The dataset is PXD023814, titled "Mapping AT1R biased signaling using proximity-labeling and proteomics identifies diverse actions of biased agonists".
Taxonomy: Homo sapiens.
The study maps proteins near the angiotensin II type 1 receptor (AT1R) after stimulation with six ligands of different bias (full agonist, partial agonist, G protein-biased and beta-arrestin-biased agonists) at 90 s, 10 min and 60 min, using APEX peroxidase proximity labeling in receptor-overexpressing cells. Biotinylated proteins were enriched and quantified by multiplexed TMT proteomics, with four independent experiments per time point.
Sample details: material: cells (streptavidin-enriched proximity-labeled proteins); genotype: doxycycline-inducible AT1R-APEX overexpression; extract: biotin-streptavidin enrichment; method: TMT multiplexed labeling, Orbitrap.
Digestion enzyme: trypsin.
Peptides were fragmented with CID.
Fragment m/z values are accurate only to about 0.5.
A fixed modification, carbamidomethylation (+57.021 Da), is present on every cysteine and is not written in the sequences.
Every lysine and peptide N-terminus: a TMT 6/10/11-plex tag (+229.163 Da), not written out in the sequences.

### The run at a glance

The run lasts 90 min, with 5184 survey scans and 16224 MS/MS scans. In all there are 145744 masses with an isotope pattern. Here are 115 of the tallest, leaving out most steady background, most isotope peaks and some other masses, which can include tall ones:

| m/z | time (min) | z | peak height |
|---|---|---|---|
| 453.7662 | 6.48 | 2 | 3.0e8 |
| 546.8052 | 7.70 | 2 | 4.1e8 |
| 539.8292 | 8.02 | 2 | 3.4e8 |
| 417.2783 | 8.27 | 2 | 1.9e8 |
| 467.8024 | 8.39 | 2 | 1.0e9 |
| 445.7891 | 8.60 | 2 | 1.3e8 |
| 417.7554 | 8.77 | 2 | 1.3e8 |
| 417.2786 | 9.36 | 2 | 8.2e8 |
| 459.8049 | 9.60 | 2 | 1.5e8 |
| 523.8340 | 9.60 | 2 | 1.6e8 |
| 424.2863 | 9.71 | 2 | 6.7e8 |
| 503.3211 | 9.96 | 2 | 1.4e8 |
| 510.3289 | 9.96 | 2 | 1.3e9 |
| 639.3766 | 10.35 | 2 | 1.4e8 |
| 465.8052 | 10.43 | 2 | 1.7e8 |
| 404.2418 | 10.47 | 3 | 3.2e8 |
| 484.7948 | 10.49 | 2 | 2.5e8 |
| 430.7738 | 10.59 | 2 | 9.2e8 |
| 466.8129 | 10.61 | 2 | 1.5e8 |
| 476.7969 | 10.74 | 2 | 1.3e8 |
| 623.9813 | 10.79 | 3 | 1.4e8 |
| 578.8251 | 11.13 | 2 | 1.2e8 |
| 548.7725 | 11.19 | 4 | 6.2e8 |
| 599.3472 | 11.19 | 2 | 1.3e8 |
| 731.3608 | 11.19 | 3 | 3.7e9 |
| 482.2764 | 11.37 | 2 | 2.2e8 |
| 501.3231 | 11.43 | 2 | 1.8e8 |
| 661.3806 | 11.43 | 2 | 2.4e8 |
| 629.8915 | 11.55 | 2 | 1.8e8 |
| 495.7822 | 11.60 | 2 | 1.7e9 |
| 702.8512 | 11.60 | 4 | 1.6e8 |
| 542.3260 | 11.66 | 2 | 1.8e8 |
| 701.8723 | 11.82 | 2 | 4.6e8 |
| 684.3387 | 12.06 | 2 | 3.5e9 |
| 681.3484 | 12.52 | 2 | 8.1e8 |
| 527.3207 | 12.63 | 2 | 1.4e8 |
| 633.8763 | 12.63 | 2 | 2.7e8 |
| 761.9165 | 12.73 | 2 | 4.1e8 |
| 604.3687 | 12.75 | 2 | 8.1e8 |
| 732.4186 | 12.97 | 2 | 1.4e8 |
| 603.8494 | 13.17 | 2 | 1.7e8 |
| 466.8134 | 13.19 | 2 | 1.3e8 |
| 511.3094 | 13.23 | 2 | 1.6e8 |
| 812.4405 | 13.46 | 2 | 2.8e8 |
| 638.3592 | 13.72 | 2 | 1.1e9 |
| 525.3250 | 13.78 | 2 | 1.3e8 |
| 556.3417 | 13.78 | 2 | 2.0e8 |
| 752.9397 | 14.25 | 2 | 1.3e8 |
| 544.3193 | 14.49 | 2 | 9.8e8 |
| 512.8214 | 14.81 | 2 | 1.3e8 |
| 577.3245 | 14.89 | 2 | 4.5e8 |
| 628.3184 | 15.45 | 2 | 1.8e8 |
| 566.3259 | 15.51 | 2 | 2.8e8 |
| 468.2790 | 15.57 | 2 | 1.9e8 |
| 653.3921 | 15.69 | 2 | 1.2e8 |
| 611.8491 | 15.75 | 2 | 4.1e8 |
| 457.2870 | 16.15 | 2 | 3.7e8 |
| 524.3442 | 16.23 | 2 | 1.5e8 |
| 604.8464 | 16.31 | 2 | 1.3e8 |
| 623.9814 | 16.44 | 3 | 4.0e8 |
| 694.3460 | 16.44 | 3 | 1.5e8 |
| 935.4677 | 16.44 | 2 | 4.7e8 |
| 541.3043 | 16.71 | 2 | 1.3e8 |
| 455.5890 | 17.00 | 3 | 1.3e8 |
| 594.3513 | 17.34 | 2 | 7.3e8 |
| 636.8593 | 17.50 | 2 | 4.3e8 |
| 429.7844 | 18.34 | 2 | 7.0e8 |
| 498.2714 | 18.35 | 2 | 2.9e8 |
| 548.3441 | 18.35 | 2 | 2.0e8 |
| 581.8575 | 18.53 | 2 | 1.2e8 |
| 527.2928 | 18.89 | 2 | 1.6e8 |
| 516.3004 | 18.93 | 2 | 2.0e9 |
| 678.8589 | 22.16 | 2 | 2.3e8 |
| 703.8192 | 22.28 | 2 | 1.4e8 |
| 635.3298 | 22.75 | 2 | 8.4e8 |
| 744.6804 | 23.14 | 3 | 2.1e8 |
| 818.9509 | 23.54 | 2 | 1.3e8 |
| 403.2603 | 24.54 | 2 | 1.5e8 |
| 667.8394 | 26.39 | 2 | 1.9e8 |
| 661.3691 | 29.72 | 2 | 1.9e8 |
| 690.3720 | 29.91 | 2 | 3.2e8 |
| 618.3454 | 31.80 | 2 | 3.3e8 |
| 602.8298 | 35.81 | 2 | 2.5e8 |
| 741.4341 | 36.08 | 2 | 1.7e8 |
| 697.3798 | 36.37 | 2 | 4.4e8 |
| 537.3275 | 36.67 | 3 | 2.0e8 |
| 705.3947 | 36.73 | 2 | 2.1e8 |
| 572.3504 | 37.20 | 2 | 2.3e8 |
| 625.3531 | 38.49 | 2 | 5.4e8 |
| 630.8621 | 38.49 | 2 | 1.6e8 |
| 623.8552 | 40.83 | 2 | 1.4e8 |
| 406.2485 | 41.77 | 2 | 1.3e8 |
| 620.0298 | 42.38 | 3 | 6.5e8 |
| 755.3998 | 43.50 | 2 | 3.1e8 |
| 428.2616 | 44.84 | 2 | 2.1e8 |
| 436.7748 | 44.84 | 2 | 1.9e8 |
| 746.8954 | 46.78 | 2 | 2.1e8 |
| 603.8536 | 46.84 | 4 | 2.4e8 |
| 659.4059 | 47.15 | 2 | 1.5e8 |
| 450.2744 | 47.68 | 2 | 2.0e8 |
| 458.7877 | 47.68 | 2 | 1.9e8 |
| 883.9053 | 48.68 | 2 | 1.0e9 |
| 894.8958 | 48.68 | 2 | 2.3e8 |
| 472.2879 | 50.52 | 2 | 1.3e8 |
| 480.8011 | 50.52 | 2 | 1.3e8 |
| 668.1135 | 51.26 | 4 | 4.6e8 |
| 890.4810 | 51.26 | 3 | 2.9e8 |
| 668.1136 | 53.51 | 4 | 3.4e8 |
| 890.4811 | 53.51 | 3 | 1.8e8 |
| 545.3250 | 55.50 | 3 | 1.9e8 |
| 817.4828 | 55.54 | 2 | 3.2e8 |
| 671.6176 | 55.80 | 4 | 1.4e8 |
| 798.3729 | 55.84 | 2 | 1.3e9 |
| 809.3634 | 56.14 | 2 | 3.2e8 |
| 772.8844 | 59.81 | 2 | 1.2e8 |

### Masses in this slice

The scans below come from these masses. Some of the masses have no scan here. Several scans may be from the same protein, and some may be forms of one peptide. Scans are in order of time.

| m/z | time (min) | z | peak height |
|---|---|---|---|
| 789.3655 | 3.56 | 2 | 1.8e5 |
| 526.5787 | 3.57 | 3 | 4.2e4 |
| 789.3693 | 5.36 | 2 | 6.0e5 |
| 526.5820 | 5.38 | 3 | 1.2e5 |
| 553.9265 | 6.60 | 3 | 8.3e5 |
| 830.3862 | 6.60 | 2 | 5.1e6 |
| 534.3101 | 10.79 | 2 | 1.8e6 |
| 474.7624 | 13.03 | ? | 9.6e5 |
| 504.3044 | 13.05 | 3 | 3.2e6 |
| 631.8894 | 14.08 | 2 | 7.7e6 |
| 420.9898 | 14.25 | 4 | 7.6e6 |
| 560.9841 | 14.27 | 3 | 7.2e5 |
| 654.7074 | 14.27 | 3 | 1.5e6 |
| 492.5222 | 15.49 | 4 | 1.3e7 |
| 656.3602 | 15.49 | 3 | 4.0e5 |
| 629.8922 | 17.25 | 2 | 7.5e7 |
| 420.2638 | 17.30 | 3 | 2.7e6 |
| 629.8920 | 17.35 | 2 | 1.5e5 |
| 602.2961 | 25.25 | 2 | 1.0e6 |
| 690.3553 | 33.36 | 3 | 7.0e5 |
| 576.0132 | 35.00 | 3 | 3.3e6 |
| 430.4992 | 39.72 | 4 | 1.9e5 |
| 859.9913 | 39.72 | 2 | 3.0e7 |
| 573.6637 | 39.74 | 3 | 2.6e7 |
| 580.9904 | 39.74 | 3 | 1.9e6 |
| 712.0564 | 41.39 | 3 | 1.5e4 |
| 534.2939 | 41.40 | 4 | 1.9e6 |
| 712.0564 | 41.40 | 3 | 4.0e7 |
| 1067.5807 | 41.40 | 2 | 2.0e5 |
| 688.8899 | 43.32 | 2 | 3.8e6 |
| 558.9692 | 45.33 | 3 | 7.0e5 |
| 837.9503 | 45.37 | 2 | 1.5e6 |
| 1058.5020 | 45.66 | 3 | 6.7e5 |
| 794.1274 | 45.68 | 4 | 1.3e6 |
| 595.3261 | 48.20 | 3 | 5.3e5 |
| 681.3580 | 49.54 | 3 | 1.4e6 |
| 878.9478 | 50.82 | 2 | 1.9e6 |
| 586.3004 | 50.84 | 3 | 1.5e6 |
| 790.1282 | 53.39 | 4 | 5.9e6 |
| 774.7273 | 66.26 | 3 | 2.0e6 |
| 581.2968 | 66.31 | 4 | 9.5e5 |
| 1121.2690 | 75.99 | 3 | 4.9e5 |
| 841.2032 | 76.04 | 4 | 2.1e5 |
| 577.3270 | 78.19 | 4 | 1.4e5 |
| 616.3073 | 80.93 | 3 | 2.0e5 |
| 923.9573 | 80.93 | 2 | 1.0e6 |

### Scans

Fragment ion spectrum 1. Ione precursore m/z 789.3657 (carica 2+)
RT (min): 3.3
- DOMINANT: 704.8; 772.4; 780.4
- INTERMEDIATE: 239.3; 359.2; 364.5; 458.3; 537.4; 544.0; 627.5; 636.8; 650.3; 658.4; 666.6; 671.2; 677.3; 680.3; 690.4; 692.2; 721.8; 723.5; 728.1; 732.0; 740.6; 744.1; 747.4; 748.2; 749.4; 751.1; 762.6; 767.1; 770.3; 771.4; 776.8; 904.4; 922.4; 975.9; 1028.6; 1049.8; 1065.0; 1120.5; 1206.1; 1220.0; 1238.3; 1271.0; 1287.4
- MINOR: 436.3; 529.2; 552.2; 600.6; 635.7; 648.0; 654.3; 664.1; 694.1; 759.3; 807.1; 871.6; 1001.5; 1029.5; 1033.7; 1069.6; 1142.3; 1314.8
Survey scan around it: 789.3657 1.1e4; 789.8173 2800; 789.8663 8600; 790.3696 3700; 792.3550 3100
Peptide call: EVAENQQNQSSD
Certainty: very strong
Also possible: none in contention
Peak assignments: precursor-H2O++ 780.4, b5 772.4, y10 1120.5, b4 658.4, b1 359.2, b2 458.3, b7 1028.6, b7 isotope 1029.5, b3 529.2

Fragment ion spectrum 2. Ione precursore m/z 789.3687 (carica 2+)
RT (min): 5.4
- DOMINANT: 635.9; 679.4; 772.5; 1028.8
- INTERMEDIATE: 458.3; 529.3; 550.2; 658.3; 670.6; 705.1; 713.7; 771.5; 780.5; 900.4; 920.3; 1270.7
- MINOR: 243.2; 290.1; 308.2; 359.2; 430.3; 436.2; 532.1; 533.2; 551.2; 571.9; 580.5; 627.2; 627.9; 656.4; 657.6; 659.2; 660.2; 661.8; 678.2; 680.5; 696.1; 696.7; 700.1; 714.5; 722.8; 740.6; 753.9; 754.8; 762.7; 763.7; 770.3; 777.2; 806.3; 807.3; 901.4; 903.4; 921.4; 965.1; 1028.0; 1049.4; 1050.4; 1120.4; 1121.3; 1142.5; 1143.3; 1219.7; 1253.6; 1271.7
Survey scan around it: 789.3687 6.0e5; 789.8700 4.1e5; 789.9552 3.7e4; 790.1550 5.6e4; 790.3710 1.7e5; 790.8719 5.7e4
The same precursor as scan 1, but 2 min later. The peaks in common include scan 1's b1, b2, b3, b4, b5 and y10.
Peptide call: EVAENQQNQSSD
Certainty: very strong
Also possible: none in contention
Peak assignments: b5 772.5, precursor-H2O++ 780.5, b4 658.3, b2 458.3, b9 1270.7, y5 550.2, y8 920.3, b3 529.3, b6 900.4, y10 1120.4, y6 678.2, b8 1142.5, b9 isotope 1271.7, y9 1049.4, b8 isotope 1143.3, y4 436.2, y3 308.2, b1 359.2, y7 806.3, b4 isotope 659.2, y5-NH3 533.2, b6 isotope 901.4, y7 isotope 807.3, y9 isotope 1050.4, y10 isotope 1121.3, y8 isotope 921.4, y5 isotope 551.2, a2 430.3, y8-NH3 903.4, y3-H2O 290.1, b9-NH3 1253.6

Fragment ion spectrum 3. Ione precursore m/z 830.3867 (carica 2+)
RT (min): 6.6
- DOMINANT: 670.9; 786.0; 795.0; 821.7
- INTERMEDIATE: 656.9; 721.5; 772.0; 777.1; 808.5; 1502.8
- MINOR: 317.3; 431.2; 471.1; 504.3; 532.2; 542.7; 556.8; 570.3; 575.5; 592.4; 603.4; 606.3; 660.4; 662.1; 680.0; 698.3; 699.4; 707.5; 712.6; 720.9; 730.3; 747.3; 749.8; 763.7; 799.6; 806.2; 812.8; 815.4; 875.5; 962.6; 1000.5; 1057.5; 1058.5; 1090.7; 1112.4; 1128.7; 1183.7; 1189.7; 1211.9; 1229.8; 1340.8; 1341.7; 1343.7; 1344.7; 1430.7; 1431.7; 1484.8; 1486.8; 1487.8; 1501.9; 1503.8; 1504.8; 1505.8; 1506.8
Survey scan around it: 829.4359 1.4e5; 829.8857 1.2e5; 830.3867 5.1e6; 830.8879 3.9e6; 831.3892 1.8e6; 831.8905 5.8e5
Peptide call: SNTAGSQSQVETEA + a sodium ion in place of a proton (+21.982 Da) (site open)
Certainty: strong
Also possible: none in contention
Peak assignments: precursor-H2O++ 821.7, y10 1057.5, y11 1128.7, y12 1229.8, y13 1343.7, b4 603.4, b11 1340.8, b3 532.2, b2 431.2, y5 570.3, y9 1000.5, b1 317.3, b9 1090.7, y4 471.1, b7 875.5, b5 660.4, y6 698.3, y13 isotope 1344.7, y10 isotope 1058.5, b10 1189.7, a3 504.3, b8 962.6, a4 575.5, b11 isotope 1341.7

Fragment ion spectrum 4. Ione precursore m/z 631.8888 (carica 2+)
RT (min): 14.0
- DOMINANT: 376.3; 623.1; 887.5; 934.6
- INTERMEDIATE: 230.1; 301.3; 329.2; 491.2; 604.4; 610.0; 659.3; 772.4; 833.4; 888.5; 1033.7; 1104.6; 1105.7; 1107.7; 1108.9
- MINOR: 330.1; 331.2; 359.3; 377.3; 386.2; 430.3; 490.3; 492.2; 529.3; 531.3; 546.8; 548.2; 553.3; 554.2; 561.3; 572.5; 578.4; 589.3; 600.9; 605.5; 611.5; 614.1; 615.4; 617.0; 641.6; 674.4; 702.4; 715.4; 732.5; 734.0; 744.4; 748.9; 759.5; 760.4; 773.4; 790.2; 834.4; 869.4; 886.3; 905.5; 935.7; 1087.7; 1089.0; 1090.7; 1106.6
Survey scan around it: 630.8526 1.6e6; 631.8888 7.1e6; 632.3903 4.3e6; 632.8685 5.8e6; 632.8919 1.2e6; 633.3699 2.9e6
Peptide call: VTTQIDK
Certainty: very strong
Also possible: none in contention
Peak assignments: y1 376.3, b6 887.5, precursor-H2O++ 623.1, y6 934.6, b1 329.2, b6 isotope 888.5, y3 604.4, b4 659.3, y5 833.4, a1 301.3, y2 491.2, b5 772.4, b3 531.3, y4 732.5, b2 430.3, y6 isotope 935.7, b5 isotope 773.4, y1 isotope 377.3, y5 isotope 834.4, b6-H2O 869.4, y2 isotope 492.2, y4-NH3 715.4, a5 744.4, y3 isotope 605.5, y1-NH3 359.3

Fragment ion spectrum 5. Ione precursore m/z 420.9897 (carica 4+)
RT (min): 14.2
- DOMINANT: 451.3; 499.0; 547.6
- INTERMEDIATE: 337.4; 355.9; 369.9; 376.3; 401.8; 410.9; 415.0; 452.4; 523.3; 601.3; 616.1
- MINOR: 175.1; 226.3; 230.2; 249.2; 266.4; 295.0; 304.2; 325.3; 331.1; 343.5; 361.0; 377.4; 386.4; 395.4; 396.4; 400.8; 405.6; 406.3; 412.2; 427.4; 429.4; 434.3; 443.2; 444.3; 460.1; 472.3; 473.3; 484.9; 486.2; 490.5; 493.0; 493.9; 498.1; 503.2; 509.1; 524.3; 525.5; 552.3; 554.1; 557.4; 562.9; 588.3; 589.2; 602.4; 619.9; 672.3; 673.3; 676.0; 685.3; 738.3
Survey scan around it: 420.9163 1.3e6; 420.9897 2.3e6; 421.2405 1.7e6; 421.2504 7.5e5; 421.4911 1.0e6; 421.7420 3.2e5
Peptide call: TLIDRPAPHFER
Certainty: very strong
Also possible: none in contention
Peak assignments: b7++ 499.0, y3 451.3, b8++ 547.6, y6-H2O++ or y9-H2O+++ 369.9, y8+++ 337.4, y3 isotope 452.4, b5++ 415.0, b9++ 616.1, b1 331.1, b2 444.3, y2 304.2, y4 588.3, b4 672.3, y1 175.1, y9++ 562.9, y4 isotope 589.2, y11++ 676.0, y5 685.3, b4 isotope 673.3, b3 557.4

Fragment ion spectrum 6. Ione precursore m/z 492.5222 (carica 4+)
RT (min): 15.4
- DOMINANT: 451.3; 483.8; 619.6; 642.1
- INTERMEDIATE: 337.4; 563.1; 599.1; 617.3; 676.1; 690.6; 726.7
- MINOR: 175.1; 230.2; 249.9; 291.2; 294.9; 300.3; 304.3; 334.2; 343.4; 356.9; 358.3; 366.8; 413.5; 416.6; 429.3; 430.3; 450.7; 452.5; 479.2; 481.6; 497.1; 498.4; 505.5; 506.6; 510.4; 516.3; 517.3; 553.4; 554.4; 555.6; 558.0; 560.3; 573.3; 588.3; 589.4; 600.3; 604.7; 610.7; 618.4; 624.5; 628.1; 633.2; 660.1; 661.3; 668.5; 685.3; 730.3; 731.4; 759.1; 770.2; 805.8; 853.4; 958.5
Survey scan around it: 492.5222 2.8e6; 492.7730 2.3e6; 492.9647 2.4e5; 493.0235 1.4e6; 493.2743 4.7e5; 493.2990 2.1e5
Compared with scan 5, the neutral mass is about 286.13 Da heavier. Recurring here: scan 5's y1, y2, y3, y4, y5, y8+++, y9++ and y11++. Shifted by that mass, divided by the ion's charge: that scan's b1 to 617.3 (b4 here), b2 to 730.3 (b5 here), b4 to 958.5 (b7 here), b5++ to 558.0 (b8++ here), b7++ to 642.1 (b10++ here).
Peptide call: QASTLIDRPAPHFER
Certainty: very strong
Also possible: none in contention
Peak assignments: y10++ 619.6, b10++ 642.1, y3 451.3, y11++ 676.1, y9++ 563.1, b4 617.3, y12++ 726.7, y8+++ 337.4, b11++ 690.6, y10+++ 413.5, y8++ 505.5, b2 429.3, y4 588.3, b5 730.3, b3 516.3, b1 358.3, y3 isotope 452.5, b3-H2O 498.4, b4 isotope 618.4, y2 304.3, b8++ 558.0, y1 175.1, b7 958.5, b2 isotope 430.3, b5 isotope 731.4, y5 685.3, y7 853.4, b3 isotope 517.3

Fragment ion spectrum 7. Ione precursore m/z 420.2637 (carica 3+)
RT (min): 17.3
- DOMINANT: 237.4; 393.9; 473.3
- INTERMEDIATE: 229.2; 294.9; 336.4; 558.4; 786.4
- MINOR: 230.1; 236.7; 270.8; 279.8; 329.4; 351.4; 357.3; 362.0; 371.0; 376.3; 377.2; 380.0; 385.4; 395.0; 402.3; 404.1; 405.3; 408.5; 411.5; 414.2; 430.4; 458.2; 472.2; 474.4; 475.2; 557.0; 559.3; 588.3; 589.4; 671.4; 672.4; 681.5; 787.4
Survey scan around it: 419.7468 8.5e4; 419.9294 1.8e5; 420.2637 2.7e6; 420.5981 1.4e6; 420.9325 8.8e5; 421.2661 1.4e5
Peptide call: VTQLDPK
Certainty: very strong
Also possible: none in contention
Peak assignments: b5++ 393.9, y2 473.3, y2++ 237.4, b3 558.4, b4++ 336.4, b5 786.4, y3++ 294.9, y2 isotope 474.4, y1 376.3, b5 isotope 787.4, b3 isotope 559.3, y3 588.3, b4 671.4, b2 430.4, y4++ 351.4, y1 isotope 377.2, y3 isotope 589.4, b4 isotope 672.4

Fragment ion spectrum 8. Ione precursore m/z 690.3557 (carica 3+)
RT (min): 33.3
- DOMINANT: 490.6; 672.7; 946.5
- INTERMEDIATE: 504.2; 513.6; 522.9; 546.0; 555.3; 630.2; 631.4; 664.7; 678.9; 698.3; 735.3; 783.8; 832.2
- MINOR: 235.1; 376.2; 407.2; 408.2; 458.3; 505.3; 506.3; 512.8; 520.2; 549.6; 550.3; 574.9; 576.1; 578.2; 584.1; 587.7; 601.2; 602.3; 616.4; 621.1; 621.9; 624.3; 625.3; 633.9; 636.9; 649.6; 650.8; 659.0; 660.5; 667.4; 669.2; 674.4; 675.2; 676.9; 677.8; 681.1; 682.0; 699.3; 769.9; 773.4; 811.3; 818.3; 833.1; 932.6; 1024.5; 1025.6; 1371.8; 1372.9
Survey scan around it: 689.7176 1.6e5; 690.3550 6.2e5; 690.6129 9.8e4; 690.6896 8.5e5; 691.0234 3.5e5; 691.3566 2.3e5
Peptide call: TVTIENHPHLPPPPMC
Certainty: very strong
Also possible: none in contention
Peak assignments: b15++ 946.5, b11+++ 490.6, b12+++ or y9++ 522.9, b9++ 630.2, y13+++ 513.6, b11++ 735.3, b12++ 783.8, y4 504.2, b13++ 832.2, b13+++ 555.3, b15+++ 631.4, y6 698.3, b14+++ 587.7, y3 407.2, y5 601.2, y4 isotope 505.3, b7 1024.5, b7 isotope 1025.6, a4 616.4, b5 773.4, y13++ 769.9, b10 1371.8, y3 isotope 408.2, y5 isotope 602.3, b7++ 512.8

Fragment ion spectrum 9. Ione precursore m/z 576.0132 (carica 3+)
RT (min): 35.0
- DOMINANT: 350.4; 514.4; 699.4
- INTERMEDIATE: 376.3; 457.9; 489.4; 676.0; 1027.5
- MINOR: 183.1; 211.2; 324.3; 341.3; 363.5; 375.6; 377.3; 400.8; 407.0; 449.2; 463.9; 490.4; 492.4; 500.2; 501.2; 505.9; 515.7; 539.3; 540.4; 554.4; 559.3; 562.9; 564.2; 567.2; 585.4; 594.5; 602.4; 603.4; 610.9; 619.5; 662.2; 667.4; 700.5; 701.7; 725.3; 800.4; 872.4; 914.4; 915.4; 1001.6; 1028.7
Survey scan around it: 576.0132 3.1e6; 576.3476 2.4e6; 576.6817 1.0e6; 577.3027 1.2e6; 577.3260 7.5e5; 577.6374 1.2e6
Peptide call: QANQENLPILK
Certainty: very strong
Also possible: none in contention
Peak assignments: b7++ 514.4, y4++ 350.4, y4 699.4, y1 376.3, b10++ or y10-H2O++ 676.0, b7 1027.5, y2 489.4, b6++ 457.9, y4 isotope 700.5, b9++ 619.5, b7 isotope 1028.7, b8++ 562.9, b6 914.4, y3 602.4, y5++ 407.0, y1 isotope 377.3, y2 isotope 490.4, y6++ 463.9, b5++ 400.8, b6 isotope 915.4, y3 isotope 603.4, b5 800.4

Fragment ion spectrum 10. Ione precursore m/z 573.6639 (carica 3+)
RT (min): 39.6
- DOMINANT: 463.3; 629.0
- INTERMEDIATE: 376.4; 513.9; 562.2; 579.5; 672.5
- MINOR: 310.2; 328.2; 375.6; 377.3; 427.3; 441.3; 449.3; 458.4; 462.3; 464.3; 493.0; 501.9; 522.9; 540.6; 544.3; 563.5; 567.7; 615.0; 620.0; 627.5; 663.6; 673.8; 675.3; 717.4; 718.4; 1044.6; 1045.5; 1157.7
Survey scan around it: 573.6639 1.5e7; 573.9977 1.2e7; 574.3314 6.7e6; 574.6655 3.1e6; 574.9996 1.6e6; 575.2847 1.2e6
Peptide call: VEMQPTELVSK
Certainty: very strong
Also possible: none in contention
Peak assignments: b9++ 629.0, y2 463.3, b10++ 672.5, b7-H2O++ 513.9, b8++ 579.5, y1 376.4, y3 562.2, b4 717.4, b7++ 522.9, y2 isotope 464.3, b6-H2O++ 449.3, b7 1044.6, b10-H2O++ 663.6, y1 isotope 377.3, y7++ 501.9, y4 675.3, b4 isotope 718.4, b9-H2O++ 620.0, b8 1157.7, b7 isotope 1045.5

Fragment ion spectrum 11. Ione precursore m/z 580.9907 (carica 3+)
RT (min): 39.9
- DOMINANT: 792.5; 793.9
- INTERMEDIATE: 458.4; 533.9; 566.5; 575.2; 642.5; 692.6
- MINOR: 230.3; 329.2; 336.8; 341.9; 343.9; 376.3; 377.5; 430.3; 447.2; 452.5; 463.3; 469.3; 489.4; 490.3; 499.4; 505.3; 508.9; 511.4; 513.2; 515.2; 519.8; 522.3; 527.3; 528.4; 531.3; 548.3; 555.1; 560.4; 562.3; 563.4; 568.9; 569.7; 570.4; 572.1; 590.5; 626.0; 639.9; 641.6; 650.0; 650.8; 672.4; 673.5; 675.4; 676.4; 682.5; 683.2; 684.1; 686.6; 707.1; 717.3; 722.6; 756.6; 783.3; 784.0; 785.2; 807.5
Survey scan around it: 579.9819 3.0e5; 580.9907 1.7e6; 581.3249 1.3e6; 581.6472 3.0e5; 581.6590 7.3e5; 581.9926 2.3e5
Compared with scan 10, the neutral mass is about 21.98 Da heavier. Recurring here: scan 10's y1, y2, y3 and y4. Shifted by that mass, divided by the ion's charge: scan 10's b7++ to 533.9.
Peptide call: VEMQPTELVSK, carrying a sodium ion in place of a proton (+21.982 Da) at an undetermined site
Certainty: strong
Also possible: none in contention
Peak assignments: y9++ 642.5, b7++ 533.9, b2 or b6++ 458.4, precursor-H2O+++ 575.2, y10++ 707.1, y1 376.3, y4 675.4, y2 463.3, y3 562.3, b1 329.2, y4 isotope 676.4, a2 430.3, y3 isotope 563.4, y1 isotope 377.5

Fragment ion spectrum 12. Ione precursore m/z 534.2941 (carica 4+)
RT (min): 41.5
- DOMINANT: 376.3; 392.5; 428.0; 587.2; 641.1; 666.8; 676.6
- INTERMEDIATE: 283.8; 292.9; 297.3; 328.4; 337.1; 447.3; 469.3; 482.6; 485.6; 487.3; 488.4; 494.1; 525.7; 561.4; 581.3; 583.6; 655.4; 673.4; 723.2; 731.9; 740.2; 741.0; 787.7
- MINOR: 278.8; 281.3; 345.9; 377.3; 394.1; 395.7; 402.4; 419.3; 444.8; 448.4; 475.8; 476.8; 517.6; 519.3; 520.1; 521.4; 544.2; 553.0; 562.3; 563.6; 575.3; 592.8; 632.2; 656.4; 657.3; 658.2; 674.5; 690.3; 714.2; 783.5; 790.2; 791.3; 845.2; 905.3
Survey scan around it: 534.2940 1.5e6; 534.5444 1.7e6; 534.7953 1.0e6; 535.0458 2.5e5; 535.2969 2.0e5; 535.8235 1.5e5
Peptide call: GLSPAQADSQFLENAK
Certainty: very strong
Also possible: none in contention
Peak assignments: y10++ 676.6, y1 376.3, y9++ 641.1, b3 487.3, b12++ 723.2, b5 655.4, y3 561.4, y2 447.3, y4-NH3 673.4, b8++ 485.6, y11++ 740.2, b13++ 787.7, b3-H2O 469.3, y1 isotope 377.3, y3++ 281.3, y4 690.3, b10++ 592.8, b5 isotope 656.4, y4++ 345.9, b6 783.5, y3 isotope 562.3, y5++ 402.4, y2 isotope 448.4, y4-NH3 isotope 674.5, y6++ 475.8

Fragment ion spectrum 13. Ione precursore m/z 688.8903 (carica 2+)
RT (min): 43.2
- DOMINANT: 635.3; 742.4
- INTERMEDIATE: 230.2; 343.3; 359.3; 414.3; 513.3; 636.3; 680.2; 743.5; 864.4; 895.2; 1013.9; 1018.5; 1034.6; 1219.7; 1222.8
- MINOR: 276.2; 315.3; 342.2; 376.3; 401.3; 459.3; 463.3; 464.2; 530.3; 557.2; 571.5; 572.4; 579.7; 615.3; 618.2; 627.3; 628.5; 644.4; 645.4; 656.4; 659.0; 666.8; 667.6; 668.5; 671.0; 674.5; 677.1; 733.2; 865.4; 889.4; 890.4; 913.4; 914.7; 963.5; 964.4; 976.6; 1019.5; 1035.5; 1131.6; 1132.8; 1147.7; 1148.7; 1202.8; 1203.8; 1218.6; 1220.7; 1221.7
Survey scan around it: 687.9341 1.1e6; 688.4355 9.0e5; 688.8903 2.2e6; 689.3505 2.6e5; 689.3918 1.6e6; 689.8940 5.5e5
Peptide call: LAVNDFELAR
Certainty: very strong
Also possible: none in contention
Peak assignments: b5 742.4, y5 635.3, precursor-H2O++ 680.2, y9 1034.6, b7 1018.5, b1 343.3, y5 isotope 636.3, b2 414.3, y3 359.3, b5 isotope 743.5, b3 513.3, y7 864.4, b7 isotope 1019.5, y8 963.5, b9 1202.8, y9 isotope 1035.5, b8 1131.6, b4 627.3, a1 315.3, b6 889.4, b9 isotope 1203.8, y8 isotope 964.4, y7 isotope 865.4, b6 isotope 890.4, b4 isotope 628.5, y3-NH3 342.2, b8 isotope 1132.8

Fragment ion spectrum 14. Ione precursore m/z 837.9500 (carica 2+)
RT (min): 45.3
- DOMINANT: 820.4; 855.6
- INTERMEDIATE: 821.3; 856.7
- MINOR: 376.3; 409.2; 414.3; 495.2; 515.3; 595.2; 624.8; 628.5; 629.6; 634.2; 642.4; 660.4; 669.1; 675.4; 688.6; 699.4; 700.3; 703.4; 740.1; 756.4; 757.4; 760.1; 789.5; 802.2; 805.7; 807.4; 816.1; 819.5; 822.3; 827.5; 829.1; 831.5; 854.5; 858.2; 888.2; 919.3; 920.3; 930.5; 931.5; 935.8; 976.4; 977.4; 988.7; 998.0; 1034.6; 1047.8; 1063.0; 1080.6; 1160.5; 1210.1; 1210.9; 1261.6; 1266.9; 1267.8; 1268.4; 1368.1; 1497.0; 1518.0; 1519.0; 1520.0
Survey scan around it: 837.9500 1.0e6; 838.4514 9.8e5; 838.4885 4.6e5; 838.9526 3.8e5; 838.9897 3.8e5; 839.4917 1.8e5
Peptide call: AITIAGVPQSVTEC
Certainty: very strong
Also possible: none in contention
Peak assignments: b7 855.6, y7 820.4, y7 isotope 821.3, b7 isotope 856.7, b11 1266.9, y3 409.2, y10 1047.8, b4 628.5, b5 699.4, b6 756.4, precursor-H2O++ 829.1, b11 isotope 1267.8, y9 976.4, b9 1080.6, b12 1368.1, y7-H2O 802.2, y8 919.3, b6 isotope 757.4, b4 isotope 629.6, y8 isotope 920.3, b5 isotope 700.3, y9 isotope 977.4

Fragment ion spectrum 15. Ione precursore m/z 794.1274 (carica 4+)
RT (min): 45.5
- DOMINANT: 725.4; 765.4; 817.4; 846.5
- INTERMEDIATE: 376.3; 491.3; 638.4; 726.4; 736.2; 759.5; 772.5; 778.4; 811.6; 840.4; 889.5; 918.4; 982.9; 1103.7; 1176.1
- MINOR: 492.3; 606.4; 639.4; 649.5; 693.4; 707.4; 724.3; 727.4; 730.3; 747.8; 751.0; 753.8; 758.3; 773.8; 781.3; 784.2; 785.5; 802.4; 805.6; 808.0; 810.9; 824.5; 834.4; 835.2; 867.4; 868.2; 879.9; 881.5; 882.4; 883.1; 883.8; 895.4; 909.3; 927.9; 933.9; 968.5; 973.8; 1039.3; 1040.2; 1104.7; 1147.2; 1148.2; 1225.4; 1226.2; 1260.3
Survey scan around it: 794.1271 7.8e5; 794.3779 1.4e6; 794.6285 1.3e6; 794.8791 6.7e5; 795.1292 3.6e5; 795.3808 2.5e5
Peptide call: M[Oxidation]WFDNQIHEADTTENQSGVSFDK
Certainty: strong
Also possible: none in contention
Peak assignments: y4 725.4, y3 638.4, y2 491.3, b14++ 982.9, b10++ 759.5, y4 isotope 726.4, b16++ 1103.7, y1 376.3, b13++ 918.4, y3 isotope 639.4, y6 881.5, b12++ 867.4, y2 isotope 492.3, b11-H2O++ 808.0, b17++ 1147.2, y7 968.5, y5 824.5, y4-H2O 707.4, y6 isotope 882.4

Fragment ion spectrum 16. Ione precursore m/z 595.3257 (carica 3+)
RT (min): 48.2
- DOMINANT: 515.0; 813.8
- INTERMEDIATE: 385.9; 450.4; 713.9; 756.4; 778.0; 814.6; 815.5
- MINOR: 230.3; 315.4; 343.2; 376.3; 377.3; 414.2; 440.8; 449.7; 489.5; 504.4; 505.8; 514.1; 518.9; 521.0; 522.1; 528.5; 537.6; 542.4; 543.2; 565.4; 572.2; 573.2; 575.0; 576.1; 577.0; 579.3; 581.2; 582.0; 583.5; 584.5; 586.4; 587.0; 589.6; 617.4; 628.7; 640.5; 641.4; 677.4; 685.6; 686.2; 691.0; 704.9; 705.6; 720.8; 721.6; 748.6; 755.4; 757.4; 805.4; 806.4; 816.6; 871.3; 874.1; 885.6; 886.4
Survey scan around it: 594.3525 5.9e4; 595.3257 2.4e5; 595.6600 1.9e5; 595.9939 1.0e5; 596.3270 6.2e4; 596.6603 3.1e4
Peptide call: LANIDEEMLQK + a sodium ion in place of a proton (+21.982 Da) (site open)
Certainty: strong
Also possible: none in contention
Peak assignments: y6++ 515.0, b5 756.4, y5++ 450.4, y10++ 721.6, precursor-H2O+++ 589.6, y6-H2O++ 505.8, b5 isotope 757.4, y1 376.3, b7++ 518.9, b6 885.6, b10++ 704.9, y4 748.6, y2 504.4, b3 528.5, y1 isotope 377.3, b6 isotope 886.4, y3 617.4

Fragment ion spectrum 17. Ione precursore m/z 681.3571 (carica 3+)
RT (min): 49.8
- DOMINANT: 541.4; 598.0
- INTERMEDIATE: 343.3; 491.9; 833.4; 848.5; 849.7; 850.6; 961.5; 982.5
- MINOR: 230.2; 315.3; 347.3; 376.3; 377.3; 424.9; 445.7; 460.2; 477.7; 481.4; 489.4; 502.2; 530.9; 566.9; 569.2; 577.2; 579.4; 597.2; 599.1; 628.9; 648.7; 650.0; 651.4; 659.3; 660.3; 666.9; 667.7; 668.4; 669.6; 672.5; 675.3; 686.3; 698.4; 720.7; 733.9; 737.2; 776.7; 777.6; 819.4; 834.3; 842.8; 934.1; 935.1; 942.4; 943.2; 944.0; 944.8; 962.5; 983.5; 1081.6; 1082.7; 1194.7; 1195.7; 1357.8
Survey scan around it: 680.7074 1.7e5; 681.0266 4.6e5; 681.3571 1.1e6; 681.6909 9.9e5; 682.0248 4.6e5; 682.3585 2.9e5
Peptide call: FQAEGGYVLYPQIGDR
Certainty: very strong
Also possible: none in contention
Peak assignments: b8++ 541.4, b9++ 598.0, y7 848.5, y7 isotope 849.7, b7++ 491.9, y15++ 833.4, y8 961.5, b7 982.5, y6++ 343.3, b8 1081.6, b6 819.4, y7++ 424.9, y8 isotope 962.5, b9 1194.7, b8 isotope 1082.7, y8++ 481.4, y9++ 530.9, y4 460.2, y13++ 733.9, b7 isotope 983.5, y3 347.3, b10 1357.8, b9 isotope 1195.7, y12-H2O++ 660.3

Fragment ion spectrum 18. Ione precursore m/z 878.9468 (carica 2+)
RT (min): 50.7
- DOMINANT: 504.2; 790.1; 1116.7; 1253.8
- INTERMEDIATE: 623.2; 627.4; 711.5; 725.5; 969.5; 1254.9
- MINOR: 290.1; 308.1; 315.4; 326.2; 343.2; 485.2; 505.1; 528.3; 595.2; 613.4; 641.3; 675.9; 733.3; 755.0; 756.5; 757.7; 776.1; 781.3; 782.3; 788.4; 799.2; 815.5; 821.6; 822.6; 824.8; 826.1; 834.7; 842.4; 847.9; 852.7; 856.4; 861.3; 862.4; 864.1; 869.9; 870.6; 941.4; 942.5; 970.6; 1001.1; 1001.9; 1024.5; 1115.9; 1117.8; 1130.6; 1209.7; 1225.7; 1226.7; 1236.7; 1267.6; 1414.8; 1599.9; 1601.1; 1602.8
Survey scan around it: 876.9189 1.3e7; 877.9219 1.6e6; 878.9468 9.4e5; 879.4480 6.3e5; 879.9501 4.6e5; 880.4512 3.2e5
Peptide call: LANVENVFHPVEC
Certainty: very strong
Also possible: none in contention
Peak assignments: b12++ 790.1, b9 1253.8, b8 1116.7, y4 504.2, b4 627.4, b11++ 725.5, b9 isotope 1254.9, b7 969.5, y5-H2O 623.2, b8 isotope 1117.8, y2-H2O 290.1, a9 1225.7, b10++ 675.9, precursor-H2O++ 869.9, y5 641.3, b5 756.5, y6 788.4, y4 isotope 505.1, b7 isotope 970.6, y2 308.1, y12 1414.8, b3 528.3, b1 343.2, y9 1130.6, b9-NH3 1236.7, a1 315.4, b5 isotope 757.7

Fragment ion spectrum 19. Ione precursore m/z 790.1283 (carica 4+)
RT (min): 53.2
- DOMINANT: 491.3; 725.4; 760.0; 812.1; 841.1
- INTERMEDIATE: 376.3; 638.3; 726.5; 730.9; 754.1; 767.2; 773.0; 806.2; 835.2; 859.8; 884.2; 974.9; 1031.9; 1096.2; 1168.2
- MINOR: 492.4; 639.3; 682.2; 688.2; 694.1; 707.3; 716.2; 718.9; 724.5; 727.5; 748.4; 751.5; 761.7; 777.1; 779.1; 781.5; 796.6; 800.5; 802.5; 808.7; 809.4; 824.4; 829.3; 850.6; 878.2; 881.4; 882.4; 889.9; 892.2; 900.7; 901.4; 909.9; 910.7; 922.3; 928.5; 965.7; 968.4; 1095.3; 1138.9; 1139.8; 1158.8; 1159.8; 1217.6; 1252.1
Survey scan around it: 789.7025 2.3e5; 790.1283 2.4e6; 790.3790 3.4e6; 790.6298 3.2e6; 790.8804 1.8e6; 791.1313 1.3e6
Against scan 15, the neutral mass is about 16.00 Da lighter. Shared peaks include that scan's y1, y2, y3, y4, y5, y6 and y7. Shifted by that mass, divided by the ion's charge: scan 15's b10++ to 751.5, b12++ to 859.8, b14++ to 974.9, b17++ to 1138.9.
Peptide call: MWFDNQIHEADTTENQSGVSFDK
Certainty: very strong
Also possible: none in contention
Peak assignments: y4 725.4, y2 491.3, b14++ 974.9, y3 638.3, y4 isotope 726.5, b12++ 859.8, b15++ 1031.9, y1 376.3, y3 isotope 639.3, y13++ 829.3, y6 881.4, b4 809.4, y2 isotope 492.4, b10++ 751.5, b13++ 909.9, y5 824.4, y7 968.4, y4-H2O 707.3, y6 isotope 882.4, b17++ 1138.9

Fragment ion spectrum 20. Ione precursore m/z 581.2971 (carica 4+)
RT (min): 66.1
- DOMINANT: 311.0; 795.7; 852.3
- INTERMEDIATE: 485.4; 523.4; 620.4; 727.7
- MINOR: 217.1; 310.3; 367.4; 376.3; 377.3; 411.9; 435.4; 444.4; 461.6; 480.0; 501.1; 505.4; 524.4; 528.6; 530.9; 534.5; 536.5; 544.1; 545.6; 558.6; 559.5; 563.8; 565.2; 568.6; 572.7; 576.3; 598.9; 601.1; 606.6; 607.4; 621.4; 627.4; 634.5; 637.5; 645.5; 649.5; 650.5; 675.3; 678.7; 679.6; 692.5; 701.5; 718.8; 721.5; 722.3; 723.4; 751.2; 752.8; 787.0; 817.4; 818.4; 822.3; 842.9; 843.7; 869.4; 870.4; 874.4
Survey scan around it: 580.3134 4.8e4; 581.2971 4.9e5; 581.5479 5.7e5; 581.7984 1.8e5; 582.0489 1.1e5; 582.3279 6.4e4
Peptide call: TLYDFPGNDAEDLPFK and a sodium ion in place of a proton (+21.982 Da), position not fixed by the fragments
Certainty: strong
Also possible: none in contention
Peak assignments: b13++ 852.3, b12++ 795.7, y3++ 311.0, y11++ 727.7, y3 620.4, y2 523.4, y1 376.3, y3 isotope 621.4, b4 722.3, b5 869.4, y2-H2O 505.4, y2 isotope 524.4, b3 607.4, b4 isotope 723.4, y9++ 650.5, y1 isotope 377.3, b13-H2O++ 842.9

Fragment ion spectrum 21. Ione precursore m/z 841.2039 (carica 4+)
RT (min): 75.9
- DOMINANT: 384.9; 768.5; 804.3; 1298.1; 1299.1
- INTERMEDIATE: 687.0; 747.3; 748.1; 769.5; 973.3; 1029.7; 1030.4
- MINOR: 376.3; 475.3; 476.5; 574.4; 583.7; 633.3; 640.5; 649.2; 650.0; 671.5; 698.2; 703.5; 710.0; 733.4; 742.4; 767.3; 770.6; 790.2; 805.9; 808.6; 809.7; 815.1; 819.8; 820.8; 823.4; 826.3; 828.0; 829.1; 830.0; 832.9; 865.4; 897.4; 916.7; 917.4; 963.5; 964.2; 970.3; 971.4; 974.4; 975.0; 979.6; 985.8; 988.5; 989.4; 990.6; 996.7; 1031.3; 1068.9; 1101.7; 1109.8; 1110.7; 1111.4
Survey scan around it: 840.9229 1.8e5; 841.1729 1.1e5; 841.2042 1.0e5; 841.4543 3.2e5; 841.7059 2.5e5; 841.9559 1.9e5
Peptide call: VNGEVSHVDIDVLPQIICCSEPPVVK
Certainty: very strong
Also possible: none in contention
Peak assignments: b13++ 804.3, y5 768.5, b21++ 1298.1, y5++ 384.9, b16++ 973.3, y5 isotope 769.5, b12++ 747.3, b17++ 1029.7, y2 475.3, y1 376.3, b11++ 698.2, y12++ 830.0, y4 671.5, b10++ 640.5, b18++ 1109.8, b15++ 916.7, y3 574.4, y2 isotope 476.5, y6 897.4

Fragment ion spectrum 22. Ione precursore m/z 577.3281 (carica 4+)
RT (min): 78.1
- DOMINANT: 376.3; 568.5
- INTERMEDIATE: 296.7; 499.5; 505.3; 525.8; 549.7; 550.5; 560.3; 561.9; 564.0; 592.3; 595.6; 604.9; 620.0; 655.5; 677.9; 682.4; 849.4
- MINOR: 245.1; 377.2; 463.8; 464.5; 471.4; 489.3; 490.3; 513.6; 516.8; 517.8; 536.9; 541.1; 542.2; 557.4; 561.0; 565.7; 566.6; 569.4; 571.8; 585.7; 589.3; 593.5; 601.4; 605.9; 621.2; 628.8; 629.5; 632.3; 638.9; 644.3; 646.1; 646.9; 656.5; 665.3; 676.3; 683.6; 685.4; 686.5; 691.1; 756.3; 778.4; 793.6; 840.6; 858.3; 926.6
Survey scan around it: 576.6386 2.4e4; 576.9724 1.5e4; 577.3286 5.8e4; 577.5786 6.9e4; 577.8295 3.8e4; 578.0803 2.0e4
Peptide call: ILLLDEATSALDTESEK
Certainty: strong
Also possible: none in contention
Peak assignments: y1 376.3, y10++ 655.5, b14-H2O++ 849.4, b8++ 549.7, b10-H2O++ 620.0, y3 592.3, y9++ 604.9, y7++ 525.8, y2 505.3, b4 682.4, y3++ 296.7, y1 isotope 377.2, b9++ 593.5, b14++ 858.3, b11++ 685.4, b10++ 628.8, b13++ 793.6, b6 926.6

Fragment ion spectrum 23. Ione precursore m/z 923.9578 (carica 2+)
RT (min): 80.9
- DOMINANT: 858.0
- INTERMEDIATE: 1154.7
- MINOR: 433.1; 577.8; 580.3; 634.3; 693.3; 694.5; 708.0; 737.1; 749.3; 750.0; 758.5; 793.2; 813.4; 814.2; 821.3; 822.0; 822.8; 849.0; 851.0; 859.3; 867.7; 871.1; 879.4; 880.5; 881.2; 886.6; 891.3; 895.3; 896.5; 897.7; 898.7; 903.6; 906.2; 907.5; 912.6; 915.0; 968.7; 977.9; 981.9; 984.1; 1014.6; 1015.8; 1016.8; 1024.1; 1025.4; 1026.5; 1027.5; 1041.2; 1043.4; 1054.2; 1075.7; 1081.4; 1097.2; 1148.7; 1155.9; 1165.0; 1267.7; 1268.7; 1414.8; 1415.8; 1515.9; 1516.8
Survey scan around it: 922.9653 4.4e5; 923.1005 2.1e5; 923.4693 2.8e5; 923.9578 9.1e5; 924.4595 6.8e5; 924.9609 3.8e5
Peptide call: YAEDIFGELFTQAN
Certainty: very strong
Also possible: none in contention
Peak assignments: b8 1154.7, b9 1267.7, b6 968.7, b5 821.3, b10 1414.8, y6 693.3, y9 1026.5, b10 isotope 1415.8, y8 879.4, b9 isotope 1268.7, precursor-H2O++ 915.0, y4 433.1, y5 580.3, b11 1515.9, b8 isotope 1155.9, b7 1025.4, y8 isotope 880.5, y6 isotope 694.5, b11 isotope 1516.8, y9 isotope 1027.5

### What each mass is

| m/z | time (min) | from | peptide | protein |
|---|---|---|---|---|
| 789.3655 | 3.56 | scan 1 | EVAENQQNQSSD | EPB41L2 |
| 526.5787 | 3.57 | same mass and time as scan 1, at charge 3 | EVAENQQNQSSD | EPB41L2 |
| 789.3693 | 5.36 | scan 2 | EVAENQQNQSSD | EPB41L2 |
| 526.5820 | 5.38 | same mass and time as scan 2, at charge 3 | EVAENQQNQSSD | EPB41L2 |
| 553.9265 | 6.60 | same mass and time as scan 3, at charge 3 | SNTAGSQSQVETEA + a sodium ion in place of a proton (+21.982 Da) (site open) | FKBP4 |
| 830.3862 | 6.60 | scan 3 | SNTAGSQSQVETEA plus a sodium ion in place of a proton (+21.982 Da), site not determined | FKBP4 |
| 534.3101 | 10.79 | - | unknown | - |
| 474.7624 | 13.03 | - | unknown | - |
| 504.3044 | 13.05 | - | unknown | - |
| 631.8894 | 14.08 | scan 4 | VTTQIDK | SLK |
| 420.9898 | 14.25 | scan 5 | TLIDRPAPHFER | EPB41L2 |
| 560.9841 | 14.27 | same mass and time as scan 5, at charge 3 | TLIDRPAPHFER | EPB41L2 |
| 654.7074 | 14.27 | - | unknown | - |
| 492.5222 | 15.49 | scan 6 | QASTLIDRPAPHFER | EPB41L2 |
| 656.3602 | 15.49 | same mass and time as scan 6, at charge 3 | QASTLIDRPAPHFER | EPB41L2 |
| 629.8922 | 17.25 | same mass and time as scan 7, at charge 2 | VTQLDPK | WASF2 (or a close relative) |
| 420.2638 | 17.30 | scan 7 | VTQLDPK | WASF2 (or a close relative) |
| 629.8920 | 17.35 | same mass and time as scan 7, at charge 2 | VTQLDPK | WASF2 (or a close relative) |
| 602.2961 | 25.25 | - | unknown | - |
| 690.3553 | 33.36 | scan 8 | TVTIENHPHLPPPPMC | ATG3 |
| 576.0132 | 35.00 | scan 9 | QANQENLPILK | ATP1A1 |
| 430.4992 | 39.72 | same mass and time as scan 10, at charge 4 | VEMQPTELVSK | EPB41L2 |
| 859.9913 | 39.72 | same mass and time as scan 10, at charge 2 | VEMQPTELVSK | EPB41L2 |
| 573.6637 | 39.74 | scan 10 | VEMQPTELVSK | EPB41L2 |
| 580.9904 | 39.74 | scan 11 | VEMQPTELVSK with a sodium ion in place of a proton (+21.982 Da) (unlocalised) | EPB41L2 |
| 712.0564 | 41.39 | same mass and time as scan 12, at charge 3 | GLSPAQADSQFLENAK | EPB41L2 |
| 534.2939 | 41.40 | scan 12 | GLSPAQADSQFLENAK | EPB41L2 |
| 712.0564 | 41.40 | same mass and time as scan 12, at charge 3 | GLSPAQADSQFLENAK | EPB41L2 |
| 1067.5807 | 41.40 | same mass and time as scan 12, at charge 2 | GLSPAQADSQFLENAK | EPB41L2 |
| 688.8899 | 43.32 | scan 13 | LAVNDFELAR | FKBP4 |
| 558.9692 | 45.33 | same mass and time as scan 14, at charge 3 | AITIAGVPQSVTEC | PCBP1 |
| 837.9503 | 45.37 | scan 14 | AITIAGVPQSVTEC | PCBP1 |
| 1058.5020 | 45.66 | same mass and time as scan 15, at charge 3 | M[Oxidation]WFDNQIHEADTTENQSGVSFDK | ATP1A1 |
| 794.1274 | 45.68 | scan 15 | M[Oxidation]WFDNQIHEADTTENQSGVSFDK | ATP1A1 |
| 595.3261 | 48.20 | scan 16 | LANIDEEMLQK with a sodium ion in place of a proton (+21.982 Da); the site is not settled | RARS1 |
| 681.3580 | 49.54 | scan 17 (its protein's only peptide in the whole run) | FQAEGGYVLYPQIGDR | EFNB3 (rests on one peptide) |
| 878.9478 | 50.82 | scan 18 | LANVENVFHPVEC | DTNA |
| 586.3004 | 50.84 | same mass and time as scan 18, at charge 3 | LANVENVFHPVEC | DTNA |
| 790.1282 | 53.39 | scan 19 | MWFDNQIHEADTTENQSGVSFDK | ATP1A1 |
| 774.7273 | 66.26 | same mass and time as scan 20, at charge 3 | TLYDFPGNDAEDLPFK plus a sodium ion in place of a proton (+21.982 Da), site not determined | CRKL |
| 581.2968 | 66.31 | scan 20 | TLYDFPGNDAEDLPFK and a sodium ion in place of a proton (+21.982 Da), position not fixed by the fragments | CRKL |
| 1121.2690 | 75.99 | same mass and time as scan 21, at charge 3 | VNGEVSHVDIDVLPQIICCSEPPVVK | EPB41L2 |
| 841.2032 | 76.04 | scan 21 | VNGEVSHVDIDVLPQIICCSEPPVVK | EPB41L2 |
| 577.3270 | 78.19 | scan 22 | ILLLDEATSALDTESEK | ABCB1 (or a close relative) |
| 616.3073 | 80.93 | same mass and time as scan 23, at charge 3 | YAEDIFGELFTQAN | WASF2 |
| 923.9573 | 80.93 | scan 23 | YAEDIFGELFTQAN | WASF2 |

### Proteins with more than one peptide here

- Scans 1, 2, 5, 6, 10, 11, 12 and 21: 6 peptides of Band 4.1-like protein 2 (EPB41L2, O43491). These scans cover residues 29-40, 161-171, 384-399, 527-541 and 849-874 of its 1005 residues.
- Scans 3 and 13: 2 peptides of Peptidyl-prolyl cis-trans isomerase FKBP4 (FKBP4, Q02790). These scans cover residues 364-373 and 446-459 of its 459 residues.
- Scans 7 and 23: 2 peptides of Actin-binding protein WASF2 (WASF2, Q9Y6W5). These scans cover residues 46-59 and 79-85 of its 498 residues. 1 of the peptides could also come from a close relative.
- Scans 9, 15 and 19: 2 peptides of Sodium/potassium-transporting ATPase subunit alpha-1 (ATP1A1, P05023). These scans cover residues 391-413 and 434-444 of its 1023 residues.